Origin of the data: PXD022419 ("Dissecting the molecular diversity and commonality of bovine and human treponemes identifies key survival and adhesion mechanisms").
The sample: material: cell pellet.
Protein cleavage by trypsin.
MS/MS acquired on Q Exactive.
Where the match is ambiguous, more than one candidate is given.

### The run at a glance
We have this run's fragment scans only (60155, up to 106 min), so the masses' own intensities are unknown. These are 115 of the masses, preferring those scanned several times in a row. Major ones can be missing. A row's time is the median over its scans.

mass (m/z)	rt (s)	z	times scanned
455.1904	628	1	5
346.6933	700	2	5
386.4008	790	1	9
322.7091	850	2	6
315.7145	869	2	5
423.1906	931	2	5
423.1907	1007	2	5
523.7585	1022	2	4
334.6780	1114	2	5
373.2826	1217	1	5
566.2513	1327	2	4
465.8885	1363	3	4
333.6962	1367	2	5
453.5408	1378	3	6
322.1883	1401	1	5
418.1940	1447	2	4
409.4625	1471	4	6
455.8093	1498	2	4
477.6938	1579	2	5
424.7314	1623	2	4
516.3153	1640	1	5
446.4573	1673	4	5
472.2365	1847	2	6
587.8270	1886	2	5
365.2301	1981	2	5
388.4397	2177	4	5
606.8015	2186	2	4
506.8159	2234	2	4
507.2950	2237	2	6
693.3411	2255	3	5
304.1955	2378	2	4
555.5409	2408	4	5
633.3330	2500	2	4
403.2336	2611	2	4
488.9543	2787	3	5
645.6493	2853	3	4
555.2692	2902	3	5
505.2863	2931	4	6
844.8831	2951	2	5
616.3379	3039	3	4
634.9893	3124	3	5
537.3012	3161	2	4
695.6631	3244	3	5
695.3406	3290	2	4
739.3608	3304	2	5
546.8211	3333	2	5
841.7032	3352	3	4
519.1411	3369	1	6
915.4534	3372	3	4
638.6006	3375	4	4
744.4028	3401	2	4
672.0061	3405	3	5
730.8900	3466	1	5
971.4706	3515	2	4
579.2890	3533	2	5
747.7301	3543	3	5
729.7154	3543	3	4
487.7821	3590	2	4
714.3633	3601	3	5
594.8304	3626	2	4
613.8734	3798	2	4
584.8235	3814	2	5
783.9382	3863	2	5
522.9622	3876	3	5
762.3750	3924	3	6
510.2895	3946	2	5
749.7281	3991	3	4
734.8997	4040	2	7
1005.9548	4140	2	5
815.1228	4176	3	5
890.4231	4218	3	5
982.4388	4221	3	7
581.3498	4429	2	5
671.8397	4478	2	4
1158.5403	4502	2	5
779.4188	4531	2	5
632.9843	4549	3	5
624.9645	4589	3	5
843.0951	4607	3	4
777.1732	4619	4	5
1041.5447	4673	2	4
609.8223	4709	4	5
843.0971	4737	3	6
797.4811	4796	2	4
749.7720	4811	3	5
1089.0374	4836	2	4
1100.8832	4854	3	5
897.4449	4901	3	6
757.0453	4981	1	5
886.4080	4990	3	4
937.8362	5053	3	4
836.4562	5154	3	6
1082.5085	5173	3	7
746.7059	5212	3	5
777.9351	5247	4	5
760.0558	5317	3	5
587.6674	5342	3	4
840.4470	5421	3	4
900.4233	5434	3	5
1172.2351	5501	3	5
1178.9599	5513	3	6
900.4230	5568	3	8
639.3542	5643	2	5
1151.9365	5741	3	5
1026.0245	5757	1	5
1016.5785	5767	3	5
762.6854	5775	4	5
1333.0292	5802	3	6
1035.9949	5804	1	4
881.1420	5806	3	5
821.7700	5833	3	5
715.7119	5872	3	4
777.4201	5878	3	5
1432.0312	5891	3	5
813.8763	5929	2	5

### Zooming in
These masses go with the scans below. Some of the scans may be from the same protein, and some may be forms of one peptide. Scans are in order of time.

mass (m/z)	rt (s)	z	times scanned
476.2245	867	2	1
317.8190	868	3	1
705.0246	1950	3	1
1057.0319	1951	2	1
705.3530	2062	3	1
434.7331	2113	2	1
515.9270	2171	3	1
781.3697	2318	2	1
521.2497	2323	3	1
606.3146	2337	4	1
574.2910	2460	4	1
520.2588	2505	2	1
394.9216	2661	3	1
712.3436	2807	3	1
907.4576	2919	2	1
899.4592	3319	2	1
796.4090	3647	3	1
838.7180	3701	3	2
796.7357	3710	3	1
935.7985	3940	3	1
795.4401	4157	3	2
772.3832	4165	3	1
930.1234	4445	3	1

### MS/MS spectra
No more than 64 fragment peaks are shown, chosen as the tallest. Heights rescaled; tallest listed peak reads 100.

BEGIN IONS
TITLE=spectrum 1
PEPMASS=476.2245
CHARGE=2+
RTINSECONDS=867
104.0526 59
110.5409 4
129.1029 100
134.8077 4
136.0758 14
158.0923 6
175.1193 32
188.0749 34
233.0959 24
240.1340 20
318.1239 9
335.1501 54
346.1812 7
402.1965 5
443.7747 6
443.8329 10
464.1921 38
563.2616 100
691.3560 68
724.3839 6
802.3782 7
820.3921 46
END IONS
Peak identities:
- 175.1193: y1 +R
- 335.1501: y2 +C(+57.02)
- 464.1921: y3 +E
- 563.2616: y4 +V
- 691.3560: y5 +K
- 346.1812: y5²⁺
- 820.3921: y6 +E
- 158.0923: y1-NH3
- 318.1239: y2-NH3
- 233.0959: a2
- 104.0526: imm. M
Sequence: MEKVEC(+57.02)R
Posterior probability: 99%
From: Uncharacterized protein (TPHV1_30160, A0A0B7GZ68, Treponema phagedenis)

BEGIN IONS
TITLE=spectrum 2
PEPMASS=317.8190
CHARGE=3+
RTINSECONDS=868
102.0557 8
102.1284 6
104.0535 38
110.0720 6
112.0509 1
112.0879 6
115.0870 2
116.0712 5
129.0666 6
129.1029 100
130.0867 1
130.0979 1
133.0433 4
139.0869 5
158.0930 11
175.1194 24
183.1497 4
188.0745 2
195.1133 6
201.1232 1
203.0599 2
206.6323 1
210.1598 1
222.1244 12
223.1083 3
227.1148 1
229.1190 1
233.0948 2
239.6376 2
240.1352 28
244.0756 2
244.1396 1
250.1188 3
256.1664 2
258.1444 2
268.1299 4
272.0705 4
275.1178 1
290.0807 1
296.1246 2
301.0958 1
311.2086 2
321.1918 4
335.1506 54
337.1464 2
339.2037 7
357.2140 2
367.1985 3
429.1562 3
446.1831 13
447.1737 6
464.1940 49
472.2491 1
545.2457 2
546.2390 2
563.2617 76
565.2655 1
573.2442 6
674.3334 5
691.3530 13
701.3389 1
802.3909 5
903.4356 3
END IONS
Same neutral mass as scan 1, at another charge and at about the same time. The peaks in common include that scan's y1, y2, y3, y4 and y5.
Peak identities:
- 175.1194: y1 +R
- 335.1506: y2 +C(+57.02)
- 464.1940: y3 +E
- 563.2617: y4 +V
- 691.3530: y5 +K
- 158.0930: y1-NH3
- 446.1831: y3-H2O
- 546.2390: y4-NH3
- 674.3334: y5-NH3
- 802.3909: y6-H2O
- 233.0948: a2
- 201.1232: internal-VE-CO
- 229.1190: internal-VE
- 240.1352: internal-EK-H2O
- 258.1444: internal-EK
- 272.0705: internal-EC(+57.02)-H2O
- 290.0807: internal-EC(+57.02)
- 339.2037: internal-EKV-H2O
- 357.2140: internal-EKV
- 102.0557: imm. E
- 104.0535: imm. M
- 112.0879: imm. R-NH3
- 133.0433: imm. C(cam)
Sequence: MEKVEC(+57.02)R
Posterior probability: 99%
From: Uncharacterized protein (TPHV1_30160, A0A0B7GZ68, Treponema phagedenis)

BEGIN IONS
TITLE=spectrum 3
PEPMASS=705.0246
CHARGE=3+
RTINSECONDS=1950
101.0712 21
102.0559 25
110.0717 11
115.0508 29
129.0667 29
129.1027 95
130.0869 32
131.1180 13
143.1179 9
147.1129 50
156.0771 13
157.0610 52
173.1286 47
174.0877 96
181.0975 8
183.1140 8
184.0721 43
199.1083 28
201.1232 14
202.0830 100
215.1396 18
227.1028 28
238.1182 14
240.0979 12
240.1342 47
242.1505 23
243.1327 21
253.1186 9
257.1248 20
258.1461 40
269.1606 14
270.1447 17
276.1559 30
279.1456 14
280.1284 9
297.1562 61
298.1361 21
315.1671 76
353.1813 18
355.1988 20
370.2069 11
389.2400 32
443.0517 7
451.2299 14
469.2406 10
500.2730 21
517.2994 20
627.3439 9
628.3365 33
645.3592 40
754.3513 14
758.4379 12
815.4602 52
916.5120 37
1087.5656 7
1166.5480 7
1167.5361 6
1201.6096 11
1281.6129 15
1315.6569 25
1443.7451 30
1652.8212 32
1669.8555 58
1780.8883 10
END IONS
Peak identities:
- 147.1129: y1 +K
- 276.1559: y2 +E
- 389.2400: y3 +L
- 517.2994: y4 +Q
- 645.3592: y5 +Q
- 758.4379: y6 +I
- 815.4602: y7 +G
- 916.5120: y8 +T
- 1087.5656: y10 +GN
- 1201.6096: y11 +N
- 1315.6569: y12 +N
- 1443.7451: y13 +K
- 1669.8555: y15 +PE
- 202.0830: b2 +NS
- 315.1671: b3 +I
- 129.1027: y1-H2O
- 130.0869: y1-NH3
- 258.1461: y2-H2O
- 500.2730: y4-NH3
- 627.3439: y5-H2O
- 628.3365: y5-NH3
- 1652.8212: y15-NH3
- 1780.8883: y16-H2O
- 184.0721: b2-H2O
- 297.1562: b3-H2O
- 298.1361: b3-NH3
- 174.0877: a2
- 173.1286: internal-SI-CO
- 183.1140: internal-SI-H2O
- 199.1083: internal-EP-CO
- 201.1232: internal-SI
- 215.1396: internal-IE-CO
- 227.1028: internal-EP
- 242.1505: internal-IQ
- 243.1327: internal-IE
- 257.1248: internal-QQ
- 355.1988: internal-PEK
- 370.2069: internal-IQQ
- 469.2406: internal-PEKN
- 101.0712: imm. Q
- 102.0559: imm. E
Sequence: NSIEPEKNNGNTGIQQLEK
Posterior probability: 99%
From: Uncharacterized protein (TPHV1_30160, A0A0B7GZ68, Treponema phagedenis)

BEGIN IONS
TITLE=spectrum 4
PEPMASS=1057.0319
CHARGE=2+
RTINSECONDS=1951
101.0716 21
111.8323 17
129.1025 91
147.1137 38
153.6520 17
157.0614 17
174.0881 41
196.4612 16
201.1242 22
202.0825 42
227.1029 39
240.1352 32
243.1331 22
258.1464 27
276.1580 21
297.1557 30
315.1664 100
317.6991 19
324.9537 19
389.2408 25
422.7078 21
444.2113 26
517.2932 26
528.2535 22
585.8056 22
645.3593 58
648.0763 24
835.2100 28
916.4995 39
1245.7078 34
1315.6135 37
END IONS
Same neutral mass as scan 3, in a different charge state and at about the same time. Recurring here: that scan's b2, b3, y1, y2, y3, y4, y5 and y8.
Peak identities:
- 147.1137: y1 +K
- 276.1580: y2 +E
- 389.2408: y3 +L
- 517.2932: y4 +Q
- 645.3593: y5 +Q
- 916.4995: y8 +TGI
- 202.0825: b2 +NS
- 315.1664: b3 +I
- 444.2113: b4 +E
- 129.1025: y1-H2O
- 258.1464: y2-H2O
- 297.1557: b3-H2O
- 174.0881: a2
- 201.1242: internal-SI
- 227.1029: internal-EP
- 243.1331: internal-IE
- 101.0716: imm. Q
Sequence: NSIEPEKNNGNTGIQQLEK
Posterior probability: 99%
From: Uncharacterized protein (TPHV1_30160, A0A0B7GZ68, Treponema phagedenis)

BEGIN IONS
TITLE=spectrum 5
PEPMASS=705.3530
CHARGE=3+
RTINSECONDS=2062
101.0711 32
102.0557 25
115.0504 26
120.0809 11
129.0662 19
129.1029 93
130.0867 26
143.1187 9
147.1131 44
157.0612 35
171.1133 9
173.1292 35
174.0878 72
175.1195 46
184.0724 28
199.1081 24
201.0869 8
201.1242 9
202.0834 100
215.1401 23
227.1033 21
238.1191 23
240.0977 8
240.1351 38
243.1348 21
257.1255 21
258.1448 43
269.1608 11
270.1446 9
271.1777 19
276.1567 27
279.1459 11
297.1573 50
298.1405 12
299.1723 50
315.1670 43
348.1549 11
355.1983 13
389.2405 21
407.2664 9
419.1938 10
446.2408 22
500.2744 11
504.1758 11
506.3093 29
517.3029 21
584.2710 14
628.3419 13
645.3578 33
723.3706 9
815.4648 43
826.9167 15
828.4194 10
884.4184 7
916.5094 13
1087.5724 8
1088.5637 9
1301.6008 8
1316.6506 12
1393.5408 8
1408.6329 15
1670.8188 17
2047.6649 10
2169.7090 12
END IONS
Against scan 3, this peptide measures about 0.99 Da heavier. Recurring here: scan 3's y1, y2, y3, y4, y5, y7, y8 and y10. Shifted by that mass: that scan's y12 to 1316.6506, y15 to 1670.8188.
Peak identities:
- 147.1131: y1 +K
- 276.1567: y2 +E
- 389.2405: y3 +L
- 517.3029: y4 +Q
- 645.3578: y5 +Q
- 815.4648: y7 +GI
- 916.5094: y8 +T
- 1087.5724: y10 +GN
- 1316.6506: y12 +NN(+0.98)
- 1670.8188: y15 +PEK
- 202.0834: b2 +NS
- 315.1670: b3 +I
- 129.1029: y1-H2O
- 130.0867: y1-NH3
- 258.1448: y2-H2O
- 500.2744: y4-NH3
- 628.3419: y5-NH3
- 826.9167: y15-H2O²⁺
- 184.0724: b2-H2O
- 297.1573: b3-H2O
- 298.1405: b3-NH3
- 174.0878: a2
- 143.1187: internal-GI-CO
- 171.1133: internal-GI
- 173.1292: internal-SI-CO
- 199.1081: internal-EP-CO
- 201.1242: internal-SI
- 215.1401: internal-IE-CO
- 227.1033: internal-EP
- 243.1348: internal-IE
- 257.1255: internal-QQ
- 299.1723: internal-GIQ
- 355.1983: internal-PEK
- 584.2710: internal-PEKNN(+0.98)
- 101.0711: imm. Q
- 102.0557: imm. E
Sequence: NSIEPEKNN(+0.98)GNTGIQQLEK
Posterior probability: 70%
Lower-ranked matches: NSIEPEKNNGN(+0.98)TGIQQLEK [15%]; NSIEPEKN(+0.98)NGNTGIQQLEK [15%]
Same sequence; the site is what is uncertain.
From: Uncharacterized protein (TPHV1_30160, A0A0B7GZ68, Treponema phagedenis)

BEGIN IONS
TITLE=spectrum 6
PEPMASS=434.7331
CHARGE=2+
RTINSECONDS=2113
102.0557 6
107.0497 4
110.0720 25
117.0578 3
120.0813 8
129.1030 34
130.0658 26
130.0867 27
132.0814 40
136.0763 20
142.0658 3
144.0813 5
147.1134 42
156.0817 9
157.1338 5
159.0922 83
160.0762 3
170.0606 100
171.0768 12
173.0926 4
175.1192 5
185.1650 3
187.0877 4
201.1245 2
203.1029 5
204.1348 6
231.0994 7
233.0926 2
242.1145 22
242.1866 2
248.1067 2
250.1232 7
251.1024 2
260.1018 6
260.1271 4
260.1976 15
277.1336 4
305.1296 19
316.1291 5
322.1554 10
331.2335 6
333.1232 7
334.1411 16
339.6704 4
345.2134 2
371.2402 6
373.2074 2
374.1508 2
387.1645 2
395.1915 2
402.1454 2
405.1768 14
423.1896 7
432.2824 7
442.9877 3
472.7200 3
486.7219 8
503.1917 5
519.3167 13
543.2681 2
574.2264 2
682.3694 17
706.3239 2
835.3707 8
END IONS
Peak identities:
- 147.1134: y1 +K
- 260.1976: y2 +I
- 331.2335: y3 +A
- 432.2824: y4 +T
- 519.3167: y5 +S
- 682.3694: y6 +Y
- 129.1030: y1-H2O
- 130.0867: y1-NH3
- 242.1866: y2-H2O
- 322.1554: a2
- 242.1145: internal-STA-H2O
- 260.1271: internal-STA
- 373.2074: internal-STAI
- 423.1896: internal-YSTA
- 136.0763: imm. Y
- 159.0922: imm. W
Sequence: WYSTAIK
Posterior probability: 99%
From: Uncharacterized protein (TPHV1_30160, A0A0B7GZ68, Treponema phagedenis)

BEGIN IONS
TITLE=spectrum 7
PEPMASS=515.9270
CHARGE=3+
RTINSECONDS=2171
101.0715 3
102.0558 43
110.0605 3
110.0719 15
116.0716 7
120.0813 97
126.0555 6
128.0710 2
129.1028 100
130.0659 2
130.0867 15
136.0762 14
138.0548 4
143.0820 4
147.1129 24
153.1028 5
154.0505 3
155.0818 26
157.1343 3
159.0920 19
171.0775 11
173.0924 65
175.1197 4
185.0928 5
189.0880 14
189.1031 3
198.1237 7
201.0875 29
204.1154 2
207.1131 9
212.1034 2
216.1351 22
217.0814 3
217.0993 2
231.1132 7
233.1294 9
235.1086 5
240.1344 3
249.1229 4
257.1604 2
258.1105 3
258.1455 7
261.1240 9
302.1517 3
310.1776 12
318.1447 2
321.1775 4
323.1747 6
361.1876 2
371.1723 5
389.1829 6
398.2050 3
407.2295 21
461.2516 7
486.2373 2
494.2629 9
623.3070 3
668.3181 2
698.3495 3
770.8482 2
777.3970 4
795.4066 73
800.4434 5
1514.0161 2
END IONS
Peak identities:
- 147.1129: y1 +K
- 310.1776: y2 +Y
- 407.2295: y3 +P
- 204.1154: y3²⁺
- 494.2629: y4 +S
- 698.3495: y6 +GF
- 795.4066: y7 +P
- 398.2050: y7²⁺
- 201.0875: b2 +AE
- 129.1028: y1-H2O
- 130.0867: y1-NH3
- 777.3970: y7-H2O
- 173.0924: a2
- 155.0818: internal-PG
- 171.0775: internal-ST-H2O
- 185.0928: internal-SP
- 189.0880: internal-ST
- 198.1237: internal-SK-H2O
- 207.1131: internal-FS-CO
- 216.1351: internal-SK
- 217.0993: internal-FS-H2O
- 233.1294: internal-PY-CO
- 235.1086: internal-FS
- 261.1240: internal-PY
- 302.1517: internal-PGF
- 389.1829: internal-PGFS
- 486.2373: internal-PGFSP
- 102.0558: imm. E
- 120.0813: imm. F
- 136.0762: imm. Y
Sequence: AEFSTSKPGFSPYK
Posterior probability: 99%
From: Uncharacterized protein (TPHV1_30160, A0A0B7GZ68, Treponema phagedenis)

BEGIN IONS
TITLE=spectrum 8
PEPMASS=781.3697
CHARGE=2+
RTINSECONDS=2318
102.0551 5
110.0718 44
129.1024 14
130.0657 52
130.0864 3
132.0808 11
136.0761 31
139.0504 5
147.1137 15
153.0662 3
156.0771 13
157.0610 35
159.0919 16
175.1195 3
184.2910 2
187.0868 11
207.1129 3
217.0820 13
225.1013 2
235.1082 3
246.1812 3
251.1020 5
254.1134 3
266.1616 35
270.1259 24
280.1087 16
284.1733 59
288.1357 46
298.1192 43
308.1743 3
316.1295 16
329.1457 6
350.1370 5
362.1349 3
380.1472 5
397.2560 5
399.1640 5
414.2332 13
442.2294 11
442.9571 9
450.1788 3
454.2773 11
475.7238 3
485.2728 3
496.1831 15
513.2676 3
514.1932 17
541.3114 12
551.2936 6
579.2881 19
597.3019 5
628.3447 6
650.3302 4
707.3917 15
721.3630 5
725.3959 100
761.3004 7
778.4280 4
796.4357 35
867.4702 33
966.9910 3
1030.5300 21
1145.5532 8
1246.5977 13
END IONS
Peak identities:
- 147.1137: y1 +K
- 284.1733: y2 +H
- 397.2560: y3 +I
- 454.2773: y4 +G
- 541.3114: y5 +S
- 628.3447: y6 +S
- 725.3959: y7 +P
- 796.4357: y8 +A
- 867.4702: y9 +A
- 1030.5300: y10 +Y
- 1145.5532: y11 +D
- 1246.5977: y12 +T
- 316.1295: b2 +EW
- 129.1024: y1-H2O
- 130.0864: y1-NH3
- 266.1616: y2-H2O
- 707.3917: y7-H2O
- 778.4280: y8-H2O
- 298.1192: b2-H2O
- 399.1640: b3-H2O
- 514.1932: b4-H2O
- 102.0551: a1
- 288.1357: a2
- 207.1129: internal-YA-CO
- 217.0820: internal-TD
- 235.1082: internal-YA
- 308.1743: internal-GIH
- 329.1457: internal-PSSG
- 350.1370: internal-DYA
- 362.1349: internal-TDY-H2O
- 380.1472: internal-TDY
- 442.2294: internal-PSSGI
- 579.2881: internal-PSSGIH
- 110.0718: imm. H
- 136.0761: imm. Y
- 159.0919: imm. W
Sequence: EWTDYAAPSSGIHK
Posterior probability: 99%
From: Uncharacterized protein (TPHV1_30160, A0A0B7GZ68, Treponema phagedenis)

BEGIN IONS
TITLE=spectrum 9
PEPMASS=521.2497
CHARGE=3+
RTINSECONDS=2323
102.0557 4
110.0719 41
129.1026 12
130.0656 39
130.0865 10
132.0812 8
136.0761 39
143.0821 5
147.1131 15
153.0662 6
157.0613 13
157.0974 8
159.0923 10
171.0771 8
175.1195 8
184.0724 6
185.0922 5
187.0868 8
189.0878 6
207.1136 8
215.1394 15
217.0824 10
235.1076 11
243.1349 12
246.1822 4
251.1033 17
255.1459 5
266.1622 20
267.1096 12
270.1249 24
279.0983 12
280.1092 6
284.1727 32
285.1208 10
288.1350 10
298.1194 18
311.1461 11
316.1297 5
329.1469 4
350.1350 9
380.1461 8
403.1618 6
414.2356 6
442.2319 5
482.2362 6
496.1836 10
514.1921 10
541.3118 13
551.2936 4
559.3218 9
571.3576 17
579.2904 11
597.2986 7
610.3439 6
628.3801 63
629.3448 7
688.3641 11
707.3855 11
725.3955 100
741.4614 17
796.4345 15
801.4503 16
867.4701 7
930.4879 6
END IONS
Same neutral mass as scan 8, in a different charge state and at about the same time. The peaks in common include that scan's b2, y1, y2, y5, y7, y8 and y9.
Peak identities:
- 147.1131: y1 +K
- 284.1727: y2 +H
- 541.3118: y5 +SGI
- 725.3955: y7 +PS
- 796.4345: y8 +A
- 867.4701: y9 +A
- 316.1297: b2 +EW
- 129.1026: y1-H2O
- 130.0865: y1-NH3
- 266.1622: y2-H2O
- 707.3855: y7-H2O
- 298.1194: b2-H2O
- 514.1921: b4-H2O
- 102.0557: a1
- 288.1350: a2
- 329.1469: internal-PSSG
- 350.1350: internal-DYA
- 380.1461: internal-TDY
- 403.1618: internal-WTD
- 442.2319: internal-PSSGI
- 579.2904: internal-PSSGIH
- 110.0719: imm. H
- 136.0761: imm. Y
- 159.0923: imm. W
Sequence: EWTDYAAPSSGIHK
Posterior probability: 99%
From: Uncharacterized protein (TPHV1_30160, A0A0B7GZ68, Treponema phagedenis)

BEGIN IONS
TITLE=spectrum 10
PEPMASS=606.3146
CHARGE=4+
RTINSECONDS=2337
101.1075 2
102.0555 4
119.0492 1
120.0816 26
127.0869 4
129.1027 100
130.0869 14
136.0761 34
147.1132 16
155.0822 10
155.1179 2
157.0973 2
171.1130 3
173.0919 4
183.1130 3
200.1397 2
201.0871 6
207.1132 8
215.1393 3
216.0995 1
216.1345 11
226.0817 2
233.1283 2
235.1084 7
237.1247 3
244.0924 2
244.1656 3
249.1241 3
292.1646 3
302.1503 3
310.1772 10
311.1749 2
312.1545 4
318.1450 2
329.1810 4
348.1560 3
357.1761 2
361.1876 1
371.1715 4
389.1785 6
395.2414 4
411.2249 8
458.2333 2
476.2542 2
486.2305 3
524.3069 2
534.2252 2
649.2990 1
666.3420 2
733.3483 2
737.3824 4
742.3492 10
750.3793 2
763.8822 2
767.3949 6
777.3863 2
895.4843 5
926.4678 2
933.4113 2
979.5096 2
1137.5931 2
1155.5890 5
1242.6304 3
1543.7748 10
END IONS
Peak identities:
- 147.1132: y1 +K
- 310.1772: y2 +Y
- 411.2249: y3 +T
- 524.3069: y4 +I
- 767.3949: y6 +NE
- 895.4843: y7 +K
- 1155.5890: y9 +PY
- 1242.6304: y10 +S
- 1543.7748: y13 +PGF
- 200.1397: b2 +KA
- 329.1810: b3 +E
- 476.2542: b4 +F
- 129.1027: y1-H2O
- 130.0869: y1-NH3
- 292.1646: y2-H2O
- 750.3793: y6-NH3
- 1137.5931: y9-H2O
- 763.8822: y13-NH3²⁺
- 183.1130: b2-NH3
- 311.1749: b3-H2O
- 312.1545: b3-NH3
- 458.2333: b4-H2O
- 733.3483: b7-H2O
- 101.1075: a1
- 127.0869: internal-PG-CO
- 155.0822: internal-PG
- 173.0919: internal-AE-CO
- 201.0871: internal-AE
- 207.1132: internal-FS-CO
- 215.1393: internal-IT
- 216.0995: internal-NE-CO
- 216.1345: internal-SK
- 226.0817: internal-NE-H2O
- 235.1084: internal-FS
- 244.0924: internal-NE
- 302.1503: internal-PGF
- 348.1560: internal-AEF
- 357.1761: internal-NEI
- 649.2990: internal-PGFSPY
- 102.0555: imm. E
- 120.0816: imm. F
- 136.0761: imm. Y
Sequence: KAEFSTSKPGFSPYKNEITYK
Posterior probability: 99%
From: Uncharacterized protein (TPHV1_30160, A0A0B7GZ68, Treponema phagedenis)

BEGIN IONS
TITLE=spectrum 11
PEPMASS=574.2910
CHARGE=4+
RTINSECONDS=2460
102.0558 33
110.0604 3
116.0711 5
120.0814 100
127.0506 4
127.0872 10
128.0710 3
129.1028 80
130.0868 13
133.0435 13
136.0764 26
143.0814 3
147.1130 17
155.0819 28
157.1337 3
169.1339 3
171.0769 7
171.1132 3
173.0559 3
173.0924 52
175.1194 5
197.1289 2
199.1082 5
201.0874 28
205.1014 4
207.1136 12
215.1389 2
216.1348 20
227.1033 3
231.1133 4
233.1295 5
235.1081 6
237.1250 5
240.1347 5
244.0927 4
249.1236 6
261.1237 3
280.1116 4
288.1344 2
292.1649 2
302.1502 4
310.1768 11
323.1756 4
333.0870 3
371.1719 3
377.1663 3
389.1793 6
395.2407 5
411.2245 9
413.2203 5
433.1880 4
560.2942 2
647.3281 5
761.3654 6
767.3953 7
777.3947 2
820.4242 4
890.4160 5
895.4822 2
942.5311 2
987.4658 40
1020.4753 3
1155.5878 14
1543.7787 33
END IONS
Compared with scan 10, this peptide measures about 128.09 Da lighter. Recurring here: that scan's y1, y2, y3, y6, y7 and y13. Moved by the same mass: scan 10's b3 to 201.0874 (b2 here).
Peak identities:
- 147.1130: y1 +K
- 310.1768: y2 +Y
- 411.2245: y3 +T
- 767.3953: y6 +NEI
- 895.4822: y7 +K
- 1543.7787: y13
- 201.0874: b2 +AE
- 129.1028: y1-H2O
- 130.0868: y1-NH3
- 292.1649: y2-H2O
- 173.0924: a2
- 127.0872: internal-PG-CO
- 155.0819: internal-PG
- 197.1289: internal-IT-H2O
- 207.1136: internal-FS-CO
- 215.1389: internal-IT
- 216.1348: internal-SK
- 233.1295: internal-PY-CO
- 235.1081: internal-FS
- 244.0927: internal-NE
- 261.1237: internal-PY
- 302.1502: internal-PGF
- 389.1793: internal-PGFS
- 102.0558: imm. E
- 120.0814: imm. F
- 136.0764: imm. Y
Sequence: AEFSTSKPGFSPYKNEITYK
Posterior probability: 90%
From: Uncharacterized protein (TPHV1_30160, A0A0B7GZ68, Treponema phagedenis)
Probable co-eluting peptide: GDC(+57.02)FGTVPENSFTHR, charge 3, m/z 575.26; its peaks: b2 173.0559, y1 175.1194, b3 333.0870, y4 560.2942, y5 647.3281, y6 761.3654, y7 890.4160, y8 987.4658

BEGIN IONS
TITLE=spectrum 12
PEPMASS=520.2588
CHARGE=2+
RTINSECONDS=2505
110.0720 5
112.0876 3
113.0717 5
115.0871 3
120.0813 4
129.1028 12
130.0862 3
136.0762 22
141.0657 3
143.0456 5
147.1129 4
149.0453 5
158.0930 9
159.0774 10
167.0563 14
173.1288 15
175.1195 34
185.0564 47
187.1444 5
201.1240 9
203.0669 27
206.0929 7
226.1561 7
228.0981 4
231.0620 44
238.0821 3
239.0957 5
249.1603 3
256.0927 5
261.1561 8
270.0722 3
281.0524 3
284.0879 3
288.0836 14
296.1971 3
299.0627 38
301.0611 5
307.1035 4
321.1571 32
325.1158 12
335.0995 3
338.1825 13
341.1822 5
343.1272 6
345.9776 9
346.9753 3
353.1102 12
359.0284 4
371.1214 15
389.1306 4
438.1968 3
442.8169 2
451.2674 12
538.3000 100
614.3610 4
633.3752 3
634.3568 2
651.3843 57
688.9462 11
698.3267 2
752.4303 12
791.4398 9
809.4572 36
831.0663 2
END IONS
Peak identities:
- 175.1195: y1 +R
- 338.1825: y2 +Y
- 451.2674: y3 +I
- 538.3000: y4 +S
- 651.3843: y5 +I
- 752.4303: y6 +T
- 809.4572: y7 +G
- 231.0620: b2 +DD
- 288.0836: b3 +G
- 389.1306: b4 +T
- 158.0930: y1-NH3
- 321.1571: y2-NH3
- 633.3752: y5-H2O
- 634.3568: y5-NH3
- 791.4398: y7-H2O
- 270.0722: b3-H2O
- 371.1214: b4-H2O
- 203.0669: a2
- 141.0657: internal-GT-H2O
- 159.0774: internal-GT
- 173.1288: internal-IS-CO
- 201.1240: internal-IS
- 112.0876: imm. R-NH3
- 136.0762: imm. Y
Sequence: DDGTISIYR
Posterior probability: 99%
From: Uncharacterized protein (TPHV1_30160, A0A0B7GZ68, Treponema phagedenis)

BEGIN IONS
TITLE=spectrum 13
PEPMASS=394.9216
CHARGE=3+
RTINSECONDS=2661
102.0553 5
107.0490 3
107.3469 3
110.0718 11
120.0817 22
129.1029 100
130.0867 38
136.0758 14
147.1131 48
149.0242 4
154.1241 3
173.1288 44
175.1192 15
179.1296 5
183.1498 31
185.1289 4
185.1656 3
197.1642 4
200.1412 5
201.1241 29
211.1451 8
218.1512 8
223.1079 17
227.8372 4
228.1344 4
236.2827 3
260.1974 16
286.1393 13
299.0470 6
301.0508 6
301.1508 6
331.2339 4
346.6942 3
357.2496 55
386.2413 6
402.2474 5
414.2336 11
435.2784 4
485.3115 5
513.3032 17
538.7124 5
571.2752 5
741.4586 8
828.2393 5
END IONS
Peak identities:
- 147.1131: y1 +K
- 260.1974: y2 +L
- 357.2496: y3 +P
- 179.1296: y3²⁺
- 741.4586: y7
- 435.2784: y8²⁺ +K
- 201.1241: b2 +IS
- 129.1029: y1-H2O
- 130.0867: y1-NH3
- 173.1288: a2
- 286.1393: internal-GDL
- 301.1508: internal-KGD
- 386.2413: internal-SIKG
- 414.2336: internal-IKGD
Sequence: ISIKGDLVPLK
Posterior probability: 99%
From: Uncharacterized protein (TPHV1_30160, A0A0B7GZ68, Treponema phagedenis)

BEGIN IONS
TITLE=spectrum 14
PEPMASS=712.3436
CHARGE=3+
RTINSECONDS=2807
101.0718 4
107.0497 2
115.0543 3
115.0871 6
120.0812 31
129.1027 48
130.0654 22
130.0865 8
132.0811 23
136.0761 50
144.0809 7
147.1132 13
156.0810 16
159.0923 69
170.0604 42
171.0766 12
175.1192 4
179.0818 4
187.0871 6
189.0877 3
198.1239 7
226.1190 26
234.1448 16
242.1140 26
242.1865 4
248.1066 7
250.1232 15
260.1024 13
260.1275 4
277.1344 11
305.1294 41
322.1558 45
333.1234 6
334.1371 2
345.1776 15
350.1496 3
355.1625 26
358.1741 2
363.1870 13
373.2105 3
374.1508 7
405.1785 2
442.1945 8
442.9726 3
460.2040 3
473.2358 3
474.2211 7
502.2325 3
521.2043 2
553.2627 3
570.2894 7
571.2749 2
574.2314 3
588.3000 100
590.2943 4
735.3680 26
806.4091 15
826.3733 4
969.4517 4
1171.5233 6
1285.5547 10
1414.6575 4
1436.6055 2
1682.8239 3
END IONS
Peak identities:
- 147.1132: y1 +K
- 234.1448: y2 +S
- 363.1870: y3 +E
- 588.3000: y5 +PQ
- 735.3680: y6 +F
- 806.4091: y7 +A
- 969.4517: y8 +Y
- 1171.5233: y10 +DS
- 1285.5547: y11 +N
- 350.1496: b2 +WY
- 129.1027: y1-H2O
- 130.0865: y1-NH3
- 345.1776: y3-H2O
- 473.2358: y4-H2O
- 474.2211: y4-NH3
- 570.2894: y5-H2O
- 571.2749: y5-NH3
- 322.1558: a2
- 171.0766: internal-ST-H2O
- 189.0877: internal-ST
- 198.1239: internal-PQ-CO
- 226.1190: internal-PQ
- 242.1865: internal-IK
- 355.1625: internal-PQE
- 358.1741: internal-KND
- 373.2105: internal-STAI
- 442.1945: internal-PQES
- 502.2325: internal-FPQE
- 101.0718: imm. Q
- 120.0812: imm. F
- 136.0761: imm. Y
- 159.0923: imm. W
Sequence: WYSTAIKNDSYAFPQESK
Posterior probability: 99%
From: Uncharacterized protein (TPHV1_30160, A0A0B7GZ68, Treponema phagedenis)

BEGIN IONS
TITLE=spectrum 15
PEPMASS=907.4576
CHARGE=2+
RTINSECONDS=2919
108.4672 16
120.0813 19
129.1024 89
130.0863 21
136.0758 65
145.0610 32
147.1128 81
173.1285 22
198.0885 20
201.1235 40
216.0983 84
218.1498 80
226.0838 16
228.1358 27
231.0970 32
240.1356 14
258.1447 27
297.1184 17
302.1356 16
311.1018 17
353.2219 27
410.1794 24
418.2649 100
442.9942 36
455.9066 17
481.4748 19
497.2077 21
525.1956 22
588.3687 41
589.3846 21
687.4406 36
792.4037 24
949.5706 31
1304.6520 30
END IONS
Peak identities:
- 147.1128: y1 +K
- 218.1498: y2 +A
- 418.2649: y4 +TV
- 588.3687: y6 +GI
- 687.4406: y7 +V
- 949.5706: y9 +YV
- 145.0610: b2 +SG
- 129.1024: y1-H2O
- 130.0863: y1-NH3
- 201.1235: y2-NH3
- 198.0885: internal-TN-H2O
- 216.0983: internal-TN
- 497.2077: internal-SM(+15.99)YV
- 136.0758: imm. Y
Sequence: SGTNEAASM(+15.99)YVVGITVAK
Posterior probability: 90%
From: Uncharacterized protein (TPHV1_30160, A0A0B7GZ68, Treponema phagedenis)

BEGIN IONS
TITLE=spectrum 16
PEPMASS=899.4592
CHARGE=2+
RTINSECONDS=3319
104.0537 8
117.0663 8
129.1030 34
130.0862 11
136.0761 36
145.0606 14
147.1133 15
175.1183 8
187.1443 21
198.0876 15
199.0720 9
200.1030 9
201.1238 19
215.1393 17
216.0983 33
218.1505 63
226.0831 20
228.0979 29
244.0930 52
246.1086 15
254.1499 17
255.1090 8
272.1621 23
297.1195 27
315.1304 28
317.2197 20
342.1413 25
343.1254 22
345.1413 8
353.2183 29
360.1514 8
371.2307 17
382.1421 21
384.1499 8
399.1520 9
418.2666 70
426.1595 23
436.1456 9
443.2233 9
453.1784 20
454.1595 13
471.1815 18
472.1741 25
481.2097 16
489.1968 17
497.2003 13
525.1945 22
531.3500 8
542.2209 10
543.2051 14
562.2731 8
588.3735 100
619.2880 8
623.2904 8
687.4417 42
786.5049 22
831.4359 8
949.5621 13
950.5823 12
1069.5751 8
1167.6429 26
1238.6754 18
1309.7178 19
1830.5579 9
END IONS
Relative to scan 15, this peptide measures about 16.00 Da lighter. Recurring here: scan 15's b2, y1, y2, y4, y6, y7 and y9.
Peak identities:
- 147.1133: y1 +K
- 218.1505: y2 +A
- 317.2197: y3 +V
- 418.2666: y4 +T
- 531.3500: y5 +I
- 588.3735: y6 +G
- 687.4417: y7 +V
- 786.5049: y8 +V
- 949.5621: y9 +Y
- 1167.6429: y11 +SM
- 1238.6754: y12 +A
- 1309.7178: y13 +A
- 145.0606: b2 +SG
- 246.1086: b3 +T
- 360.1514: b4 +N
- 489.1968: b5 +E
- 129.1030: y1-H2O
- 130.0862: y1-NH3
- 201.1238: y2-NH3
- 228.0979: b3-H2O
- 342.1413: b4-H2O
- 343.1254: b4-NH3
- 471.1815: b5-H2O
- 472.1741: b5-NH3
- 542.2209: b6-H2O
- 543.2051: b6-NH3
- 117.0663: a2
- 187.1443: internal-IT-CO
- 198.0876: internal-TN-H2O
- 215.1393: internal-IT
- 216.0983: internal-TN
- 226.0831: internal-NE-H2O
- 244.0930: internal-NE
- 254.1499: internal-GIT-H2O
- 272.1621: internal-GIT
- 297.1195: internal-NEA-H2O
- 315.1304: internal-NEA
- 345.1413: internal-TNE
- 371.2307: internal-VGIT
- 382.1421: internal-SMY
- 453.1784: internal-ASMY
- 481.2097: internal-SMYV
- 104.0537: imm. M
- 136.0761: imm. Y
Sequence: SGTNEAASMYVVGITVAK
Posterior probability: 99%
From: Uncharacterized protein (TPHV1_30160, A0A0B7GZ68, Treponema phagedenis)

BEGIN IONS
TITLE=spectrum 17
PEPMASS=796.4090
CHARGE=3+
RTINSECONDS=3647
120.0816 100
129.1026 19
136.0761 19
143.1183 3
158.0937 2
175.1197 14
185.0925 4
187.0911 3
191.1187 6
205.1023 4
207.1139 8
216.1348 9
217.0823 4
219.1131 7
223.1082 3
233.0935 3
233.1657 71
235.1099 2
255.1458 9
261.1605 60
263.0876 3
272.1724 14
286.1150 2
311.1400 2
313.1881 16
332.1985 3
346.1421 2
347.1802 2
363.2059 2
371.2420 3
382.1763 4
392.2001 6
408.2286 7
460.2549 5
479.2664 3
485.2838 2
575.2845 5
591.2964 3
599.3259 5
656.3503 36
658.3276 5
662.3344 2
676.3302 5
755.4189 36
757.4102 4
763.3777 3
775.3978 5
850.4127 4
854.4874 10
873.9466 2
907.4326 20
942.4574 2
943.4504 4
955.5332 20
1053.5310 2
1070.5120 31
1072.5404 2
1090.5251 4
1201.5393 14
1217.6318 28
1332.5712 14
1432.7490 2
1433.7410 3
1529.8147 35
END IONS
Peak identities:
- 175.1197: y1 +R
- 272.1724: y2 +P
- 371.2420: y3 +V
- 485.2838: y4 +N
- 599.3259: y5 +N
- 656.3503: y6 +G
- 755.4189: y7 +V
- 854.4874: y8 +V
- 955.5332: y9 +T
- 1217.6318: y11 +FD
- 1432.7490: y13 +SK
- 1529.8147: y14 +P
- 261.1605: b2 +FL
- 408.2286: b3 +F
- 479.2664: b4 +A
- 158.0937: y1-NH3
- 255.1458: y2-NH3
- 1053.5310: y10-NH3
- 943.4504: b17-NH3²⁺
- 233.1657: a2
- 185.0925: internal-PS
- 191.1187: internal-FA-CO
- 207.1139: internal-AY-CO
- 216.1348: internal-SK
- 217.0823: internal-SE
- 219.1131: internal-FA
- 235.1099: internal-AY
- 286.1150: internal-GNN
- 313.1881: internal-PSK
- 332.1985: internal-LFA
- 363.2059: internal-SKF
- 382.1763: internal-FAY
- 575.2845: internal-PSKFD
- 676.3302: internal-PSKFDT
- 120.0816: imm. F
- 136.0761: imm. Y
- 1433.7410: y13 iso1
Sequence: FLFAYSEPSKFDTVVGNNVPR
Posterior probability: 99%
From: Uncharacterized protein (TPHV1_30160, A0A0B7GZ68, Treponema phagedenis)
Probable co-eluting peptide: FIMMYGSTAMGIDR, charge 2, m/z 796.87; its peaks: b3 392.2001, y4 460.2549, y5 591.2964, y6 662.3344, y7 763.3777, y8 850.4127, y9 907.4326, y11 1201.5393, y12 1332.5712

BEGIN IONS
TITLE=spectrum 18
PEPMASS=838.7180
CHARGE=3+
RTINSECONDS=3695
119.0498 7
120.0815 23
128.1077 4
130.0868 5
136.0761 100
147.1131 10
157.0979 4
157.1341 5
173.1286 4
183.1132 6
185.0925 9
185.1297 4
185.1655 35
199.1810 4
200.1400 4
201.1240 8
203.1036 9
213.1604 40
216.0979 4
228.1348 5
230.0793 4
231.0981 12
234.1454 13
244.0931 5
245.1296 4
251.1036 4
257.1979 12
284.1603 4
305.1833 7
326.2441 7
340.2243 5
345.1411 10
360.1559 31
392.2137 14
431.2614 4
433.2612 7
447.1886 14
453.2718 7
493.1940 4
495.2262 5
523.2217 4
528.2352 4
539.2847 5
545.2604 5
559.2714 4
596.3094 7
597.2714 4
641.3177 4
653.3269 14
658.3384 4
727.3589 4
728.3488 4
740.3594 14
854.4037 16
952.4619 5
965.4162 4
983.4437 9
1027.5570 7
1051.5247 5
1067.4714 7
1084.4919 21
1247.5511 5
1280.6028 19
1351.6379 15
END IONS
Peak identities:
- 147.1131: y1 +K
- 234.1454: y2 +S
- 305.1833: y3 +A
- 392.2137: y4 +S
- 539.2847: y5 +F
- 596.3094: y6 +G
- 653.3269: y7 +G
- 740.3594: y8 +S
- 854.4037: y9 +N
- 983.4437: y10 +E
- 1084.4919: y11 +T
- 1247.5511: y12 +Y
- 201.1240: b2 +VT
- 545.2604: b5 +TEN
- 658.3384: b6 +I
- 130.0868: y1-NH3
- 1067.4714: y11-NH3
- 183.1132: b2-H2O
- 284.1603: b3-H2O
- 528.2352: b5-NH3
- 641.3177: b6-NH3
- 727.3589: b7-H2O
- 728.3488: b7-NH3
- 173.1286: a2
- 157.0979: internal-SP-CO
- 185.0925: internal-SP
- 200.1400: internal-NI-CO
- 203.1036: internal-TT
- 216.0979: internal-EN-CO
- 228.1348: internal-NI
- 231.0981: internal-TE
- 244.0931: internal-EN
- 245.1296: internal-PF
- 345.1411: internal-TEN
- 360.1559: internal-PFD
- 447.1886: internal-SPFD
- 523.2217: internal-PFDY
- 120.0815: imm. F
- 136.0761: imm. Y
Sequence: VTTENISPFDYYTENSGGFSASK
Posterior probability: 99%
From: Uncharacterized protein (TPHV1_30160, A0A0B7GZ68, Treponema phagedenis)
Probable co-eluting peptide: VIIAGGDVDTFEEAIK, charge 2, m/z 838.94; its peaks: b2 213.1604, b3 326.2441, y8 952.4619, y12 1280.6028, y13 1351.6379

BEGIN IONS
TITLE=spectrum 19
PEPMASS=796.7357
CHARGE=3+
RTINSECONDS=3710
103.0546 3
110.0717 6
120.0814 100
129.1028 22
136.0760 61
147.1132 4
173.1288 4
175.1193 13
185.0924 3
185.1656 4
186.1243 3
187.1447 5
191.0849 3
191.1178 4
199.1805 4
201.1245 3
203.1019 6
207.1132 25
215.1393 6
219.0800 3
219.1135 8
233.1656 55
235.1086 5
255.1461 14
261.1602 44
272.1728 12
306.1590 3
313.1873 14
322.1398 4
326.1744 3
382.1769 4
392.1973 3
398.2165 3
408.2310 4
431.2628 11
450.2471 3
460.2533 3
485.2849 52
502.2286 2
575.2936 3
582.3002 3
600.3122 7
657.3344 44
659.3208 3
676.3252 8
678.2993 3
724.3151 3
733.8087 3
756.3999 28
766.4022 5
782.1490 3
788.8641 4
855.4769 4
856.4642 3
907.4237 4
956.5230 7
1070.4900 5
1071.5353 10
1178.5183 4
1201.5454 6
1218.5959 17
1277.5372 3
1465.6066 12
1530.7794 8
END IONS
Compared with scan 17, this peptide measures about 0.98 Da heavier. The peaks in common include scan 17's b2, b3, y1, y2 and y4. Shifted by that mass: that scan's y5 to 600.3122, y6 to 657.3344, y7 to 756.3999, y8 to 855.4769, y9 to 956.5230.
Peak identities:
- 175.1193: y1 +R
- 272.1728: y2 +P
- 186.1243: y3²⁺ +V
- 485.2849: y4 +N
- 600.3122: y5 +N(+0.98)
- 657.3344: y6 +G
- 756.3999: y7 +V
- 855.4769: y8 +V
- 956.5230: y9 +T
- 1071.5353: y10 +D
- 1218.5959: y11 +F
- 1530.7794: y14 +PSK
- 261.1602: b2 +FL
- 408.2310: b3 +F
- 659.3208: b11²⁺
- 255.1461: y2-NH3
- 233.1656: a2
- 173.1288: internal-TV-CO
- 185.0924: internal-PS
- 191.1178: internal-FA-CO
- 201.1245: internal-TV
- 207.1132: internal-AY-CO
- 219.1135: internal-FA
- 235.1086: internal-AY
- 313.1873: internal-PSK
- 322.1398: internal-AYS
- 382.1769: internal-FAY
- 460.2533: internal-PSKF
- 120.0814: imm. F
- 136.0760: imm. Y
Sequence: FLFAYSEPSKFDTVVGN(+0.98)NVPR
Posterior probability: 95%
From: Uncharacterized protein (TPHV1_30160, A0A0B7GZ68, Treponema phagedenis)

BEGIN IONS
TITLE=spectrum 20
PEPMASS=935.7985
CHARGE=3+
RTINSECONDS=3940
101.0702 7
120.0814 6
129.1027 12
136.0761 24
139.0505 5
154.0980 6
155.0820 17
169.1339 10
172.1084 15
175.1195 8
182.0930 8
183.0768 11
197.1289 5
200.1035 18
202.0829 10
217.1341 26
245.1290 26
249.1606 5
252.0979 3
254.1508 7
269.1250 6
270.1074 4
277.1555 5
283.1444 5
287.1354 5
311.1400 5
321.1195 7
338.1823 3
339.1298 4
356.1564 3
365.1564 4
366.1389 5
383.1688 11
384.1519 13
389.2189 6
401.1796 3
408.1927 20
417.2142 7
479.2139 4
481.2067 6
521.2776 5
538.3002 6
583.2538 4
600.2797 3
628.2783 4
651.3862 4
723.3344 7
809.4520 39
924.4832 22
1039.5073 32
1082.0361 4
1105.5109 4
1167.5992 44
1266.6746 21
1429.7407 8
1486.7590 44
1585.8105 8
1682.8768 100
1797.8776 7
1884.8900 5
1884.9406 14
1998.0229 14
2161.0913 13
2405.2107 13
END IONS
Relative to scan 12, this peptide measures about 1765.87 Da heavier. Recurring here: that scan's y1, y2, y4, y5 and y7.
Peak identities:
- 175.1195: y1 +R
- 338.1823: y2 +Y
- 538.3002: y4 +SI
- 651.3862: y5 +I
- 809.4520: y7 +GT
- 924.4832: y8 +D
- 1039.5073: y9 +D
- 1167.5992: y10 +K
- 1266.6746: y11 +V
- 1429.7407: y12 +Y
- 1486.7590: y13 +G
- 1585.8105: y14 +V
- 1682.8768: y15 +P
- 1884.9406: y17 +SD
- 1998.0229: y18 +L
- 2161.0913: y19 +Y
- 2405.2107: y21 +PF
- 200.1035: b2 +QA
- 287.1354: b3 +S
- 401.1796: b4 +N
- 521.2776: y4-NH3
- 182.0930: b2-H2O
- 183.0768: b2-NH3
- 269.1250: b3-H2O
- 270.1074: b3-NH3
- 383.1688: b4-H2O
- 384.1519: b4-NH3
- 481.2067: b5-NH3
- 628.2783: b6-NH3
- 101.0702: a1
- 172.1084: a2
- 169.1339: internal-PV-CO
- 197.1289: internal-PV
- 202.0829: internal-SN
- 217.1341: internal-PF-CO
- 245.1290: internal-PF
- 249.1606: internal-YL-CO
- 254.1508: internal-PVG
- 277.1555: internal-YL
- 283.1444: internal-FY-CO
- 311.1400: internal-FY
- 408.1927: internal-PFY
- 417.2142: internal-PVGY
- 479.2139: internal-YLSD
- 723.3344: internal-PFYLSD
- 120.0814: imm. F
- 136.0761: imm. Y
Sequence: QASNPFYLSDPVGYVKDDGTISIYR
Posterior probability: 99%
From: Uncharacterized protein (TPHV1_30160, A0A0B7GZ68, Treponema phagedenis)

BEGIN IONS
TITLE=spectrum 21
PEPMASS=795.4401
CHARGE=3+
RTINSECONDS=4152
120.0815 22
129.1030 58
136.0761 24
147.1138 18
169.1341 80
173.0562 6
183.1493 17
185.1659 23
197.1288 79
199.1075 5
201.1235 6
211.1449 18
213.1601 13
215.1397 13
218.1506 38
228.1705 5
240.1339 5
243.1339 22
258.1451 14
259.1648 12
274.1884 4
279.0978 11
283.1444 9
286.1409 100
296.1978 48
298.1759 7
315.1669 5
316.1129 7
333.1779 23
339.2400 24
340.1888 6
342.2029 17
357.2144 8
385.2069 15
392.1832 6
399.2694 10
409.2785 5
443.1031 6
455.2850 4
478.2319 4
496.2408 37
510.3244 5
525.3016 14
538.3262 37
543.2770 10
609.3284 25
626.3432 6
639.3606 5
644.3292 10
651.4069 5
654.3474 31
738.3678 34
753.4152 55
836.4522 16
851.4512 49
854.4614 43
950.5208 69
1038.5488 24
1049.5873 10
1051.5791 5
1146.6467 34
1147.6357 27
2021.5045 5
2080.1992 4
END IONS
Peak identities:
- 147.1138: y1 +K
- 218.1506: y2 +A
- 333.1779: y3 +D
- 496.2408: y4 +Y
- 609.3284: y5 +I
- 738.3678: y6 +E
- 851.4512: y7 +I
- 950.5208: y8 +V
- 1049.5873: y9 +V
- 525.3016: y9²⁺
- 1146.6467: y10 +P
- 173.0562: b2 +GD
- 286.1409: b3 +L
- 385.2069: b4 +V
- 1038.5488: b10
- 129.1030: y1-H2O
- 201.1235: y2-NH3
- 315.1669: y3-H2O
- 478.2319: y4-H2O
- 258.1451: a3
- 357.2144: a4
- 169.1341: internal-VP-CO
- 183.1493: internal-PL-CO
- 185.1659: internal-LV-CO
- 197.1288: internal-VP
- 199.1075: internal-TP
- 211.1449: internal-PL
- 213.1601: internal-LV
- 215.1397: internal-IE-CO
- 243.1339: internal-IE
- 279.0978: internal-YD
- 296.1978: internal-PVV
- 298.1759: internal-VTP
- 316.1129: internal-ADE
- 339.2400: internal-PLK
- 342.2029: internal-VIE
- 392.1832: internal-IYD
- 455.2850: internal-VIEI
- 538.3262: internal-PVVIE
- 651.4069: internal-PVVIEI
- 654.3474: internal-PLKADE
- 136.0761: imm. Y
Sequence: GDLVPLKADEVTPVVIEIYDAK
Posterior probability: 99%
From: Uncharacterized protein (TPHV1_30160, A0A0B7GZ68, Treponema phagedenis)

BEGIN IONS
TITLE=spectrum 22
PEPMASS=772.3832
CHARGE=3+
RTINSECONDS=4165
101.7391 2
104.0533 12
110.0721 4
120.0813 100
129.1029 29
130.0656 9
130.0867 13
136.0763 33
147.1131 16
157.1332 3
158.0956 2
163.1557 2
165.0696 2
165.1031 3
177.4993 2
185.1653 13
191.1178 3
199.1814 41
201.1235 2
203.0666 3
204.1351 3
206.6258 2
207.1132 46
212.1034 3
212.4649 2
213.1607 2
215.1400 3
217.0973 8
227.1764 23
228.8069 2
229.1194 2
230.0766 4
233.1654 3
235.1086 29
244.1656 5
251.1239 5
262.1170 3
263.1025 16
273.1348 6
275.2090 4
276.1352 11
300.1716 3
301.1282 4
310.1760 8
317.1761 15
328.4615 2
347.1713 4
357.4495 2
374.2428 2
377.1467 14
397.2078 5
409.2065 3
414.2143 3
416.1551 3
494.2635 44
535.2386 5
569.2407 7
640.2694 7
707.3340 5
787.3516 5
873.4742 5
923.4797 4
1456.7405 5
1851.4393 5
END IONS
Peak identities:
- 147.1131: y1 +K
- 310.1760: y2 +Y
- 397.2078: y3 +S
- 494.2635: y4 +P
- 923.4797: y8
- 707.3340: y12²⁺
- 263.1025: b2 +FD
- 377.1467: b3 +N
- 129.1029: y1-H2O
- 130.0867: y1-NH3
- 235.1086: a2
- 199.1814: internal-LL-CO
- 201.1235: internal-ID-CO
- 203.0666: internal-SD
- 227.1764: internal-LL
- 229.1194: internal-ID
- 230.0766: internal-DN
- 273.1348: internal-NW-CO
- 300.1716: internal-WL
- 301.1282: internal-NW
- 414.2143: internal-NWL
- 416.1551: internal-DNW
- 104.0533: imm. M
- 120.0813: imm. F
- 136.0763: imm. Y
Sequence: FDNWLLIIDDM(+15.99)SDKVPSYK
Posterior probability: 90%
From: Uncharacterized protein (TPHV1_30160, A0A0B7GZ68, Treponema phagedenis)

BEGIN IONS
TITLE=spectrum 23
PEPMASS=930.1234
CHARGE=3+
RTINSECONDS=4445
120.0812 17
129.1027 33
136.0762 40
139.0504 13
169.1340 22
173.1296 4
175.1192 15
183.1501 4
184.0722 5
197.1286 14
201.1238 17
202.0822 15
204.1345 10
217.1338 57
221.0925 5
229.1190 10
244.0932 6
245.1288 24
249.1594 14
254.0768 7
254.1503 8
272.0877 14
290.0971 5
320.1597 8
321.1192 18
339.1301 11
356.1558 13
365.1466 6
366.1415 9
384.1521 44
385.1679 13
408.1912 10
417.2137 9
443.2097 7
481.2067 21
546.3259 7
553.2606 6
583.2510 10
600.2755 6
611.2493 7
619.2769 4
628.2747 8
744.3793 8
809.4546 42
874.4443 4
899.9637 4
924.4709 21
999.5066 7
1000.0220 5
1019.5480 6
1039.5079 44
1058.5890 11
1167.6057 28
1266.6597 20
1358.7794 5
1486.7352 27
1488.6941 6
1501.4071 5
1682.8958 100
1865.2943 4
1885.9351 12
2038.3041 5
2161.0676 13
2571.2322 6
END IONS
Relative to scan 20, the neutral mass is about 17.03 Da lighter. The peaks in common include that scan's y7, y8, y9, y10, y11, y13, y15 and y19. Shifted by that mass: that scan's b4 to 384.1521.
Peak identities:
- 175.1192: y1 +R
- 809.4546: y7
- 924.4709: y8 +D
- 1039.5079: y9 +D
- 1167.6057: y10 +K
- 1266.6597: y11 +V
- 1486.7352: y13 +GY
- 1682.8958: y15 +PV
- 999.5066: y18²⁺ +LSD
- 2161.0676: y19 +Y
- 384.1521: b4
- 481.2067: b5 +P
- 628.2747: b6 +F
- 366.1415: b4-H2O
- 611.2493: b6-NH3
- 356.1558: a4
- 600.2755: a6
- 169.1340: internal-PV-CO
- 173.1296: internal-LS-CO
- 184.0722: internal-SN-H2O
- 197.1286: internal-PV
- 201.1238: internal-LS
- 202.0822: internal-SN
- 217.1338: internal-PF-CO
- 221.0925: internal-GY
- 245.1288: internal-PF
- 254.1503: internal-PVG
- 320.1597: internal-VGY
- 408.1912: internal-PFY
- 417.2137: internal-PVGY
- 120.0812: imm. F
- 136.0762: imm. Y
Sequence: (-17.03)-QASNPFYLSDPVGYVKDDGTISIYR
Posterior probability: 99%
From: Uncharacterized protein (TPHV1_30160, A0A0B7GZ68, Treponema phagedenis)

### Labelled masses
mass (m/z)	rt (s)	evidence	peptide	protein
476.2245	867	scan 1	MEKVEC(+57.02)R	Uncharacterized protein (A0A0B7GZ68)
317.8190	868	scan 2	MEKVEC(+57.02)R	Uncharacterized protein (A0A0B7GZ68)
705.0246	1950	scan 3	NSIEPEKNNGNTGIQQLEK	Uncharacterized protein (A0A0B7GZ68)
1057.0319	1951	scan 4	NSIEPEKNNGNTGIQQLEK	Uncharacterized protein (A0A0B7GZ68)
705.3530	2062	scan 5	NSIEPEKNN(+0.98)GNTGIQQLEK (site uncertain)	Uncharacterized protein (A0A0B7GZ68)
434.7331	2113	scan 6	WYSTAIK	Uncharacterized protein (A0A0B7GZ68)
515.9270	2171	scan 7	AEFSTSKPGFSPYK	Uncharacterized protein (A0A0B7GZ68)
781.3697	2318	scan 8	EWTDYAAPSSGIHK	Uncharacterized protein (A0A0B7GZ68)
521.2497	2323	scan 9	EWTDYAAPSSGIHK	Uncharacterized protein (A0A0B7GZ68)
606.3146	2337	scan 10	KAEFSTSKPGFSPYKNEITYK	Uncharacterized protein (A0A0B7GZ68)
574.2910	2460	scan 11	AEFSTSKPGFSPYKNEITYK	Uncharacterized protein (A0A0B7GZ68)
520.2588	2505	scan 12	DDGTISIYR	Uncharacterized protein (A0A0B7GZ68)
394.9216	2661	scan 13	ISIKGDLVPLK	Uncharacterized protein (A0A0B7GZ68)
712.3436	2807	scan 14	WYSTAIKNDSYAFPQESK	Uncharacterized protein (A0A0B7GZ68)
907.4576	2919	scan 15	SGTNEAASM(+15.99)YVVGITVAK	Uncharacterized protein (A0A0B7GZ68)
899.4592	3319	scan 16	SGTNEAASMYVVGITVAK	Uncharacterized protein (A0A0B7GZ68)
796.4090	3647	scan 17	FLFAYSEPSKFDTVVGNNVPR	Uncharacterized protein (A0A0B7GZ68)
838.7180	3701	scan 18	VTTENISPFDYYTENSGGFSASK	Uncharacterized protein (A0A0B7GZ68)
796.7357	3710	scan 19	FLFAYSEPSKFDTVVGN(+0.98)NVPR	Uncharacterized protein (A0A0B7GZ68)
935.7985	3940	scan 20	QASNPFYLSDPVGYVKDDGTISIYR	Uncharacterized protein (A0A0B7GZ68)
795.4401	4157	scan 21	GDLVPLKADEVTPVVIEIYDAK	Uncharacterized protein (A0A0B7GZ68)
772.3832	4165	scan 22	FDNWLLIIDDM(+15.99)SDKVPSYK	Uncharacterized protein (A0A0B7GZ68)
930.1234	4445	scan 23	(-17.03)-QASNPFYLSDPVGYVKDDGTISIYR	Uncharacterized protein (A0A0B7GZ68)

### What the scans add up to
- Scans 1, 2, 3, 4, 5, 6, 7, 8, 9, 10, 11, 12, 13, 14, 15, 16, 17, 18, 19, 20, 21, 22 and 23: 16 peptides of Uncharacterized protein (TPHV1_30160, A0A0B7GZ68, Treponema phagedenis). These scans cover residues 33-69, 103-135, 195-236, 322-399 and 403-423 of its 930 residues.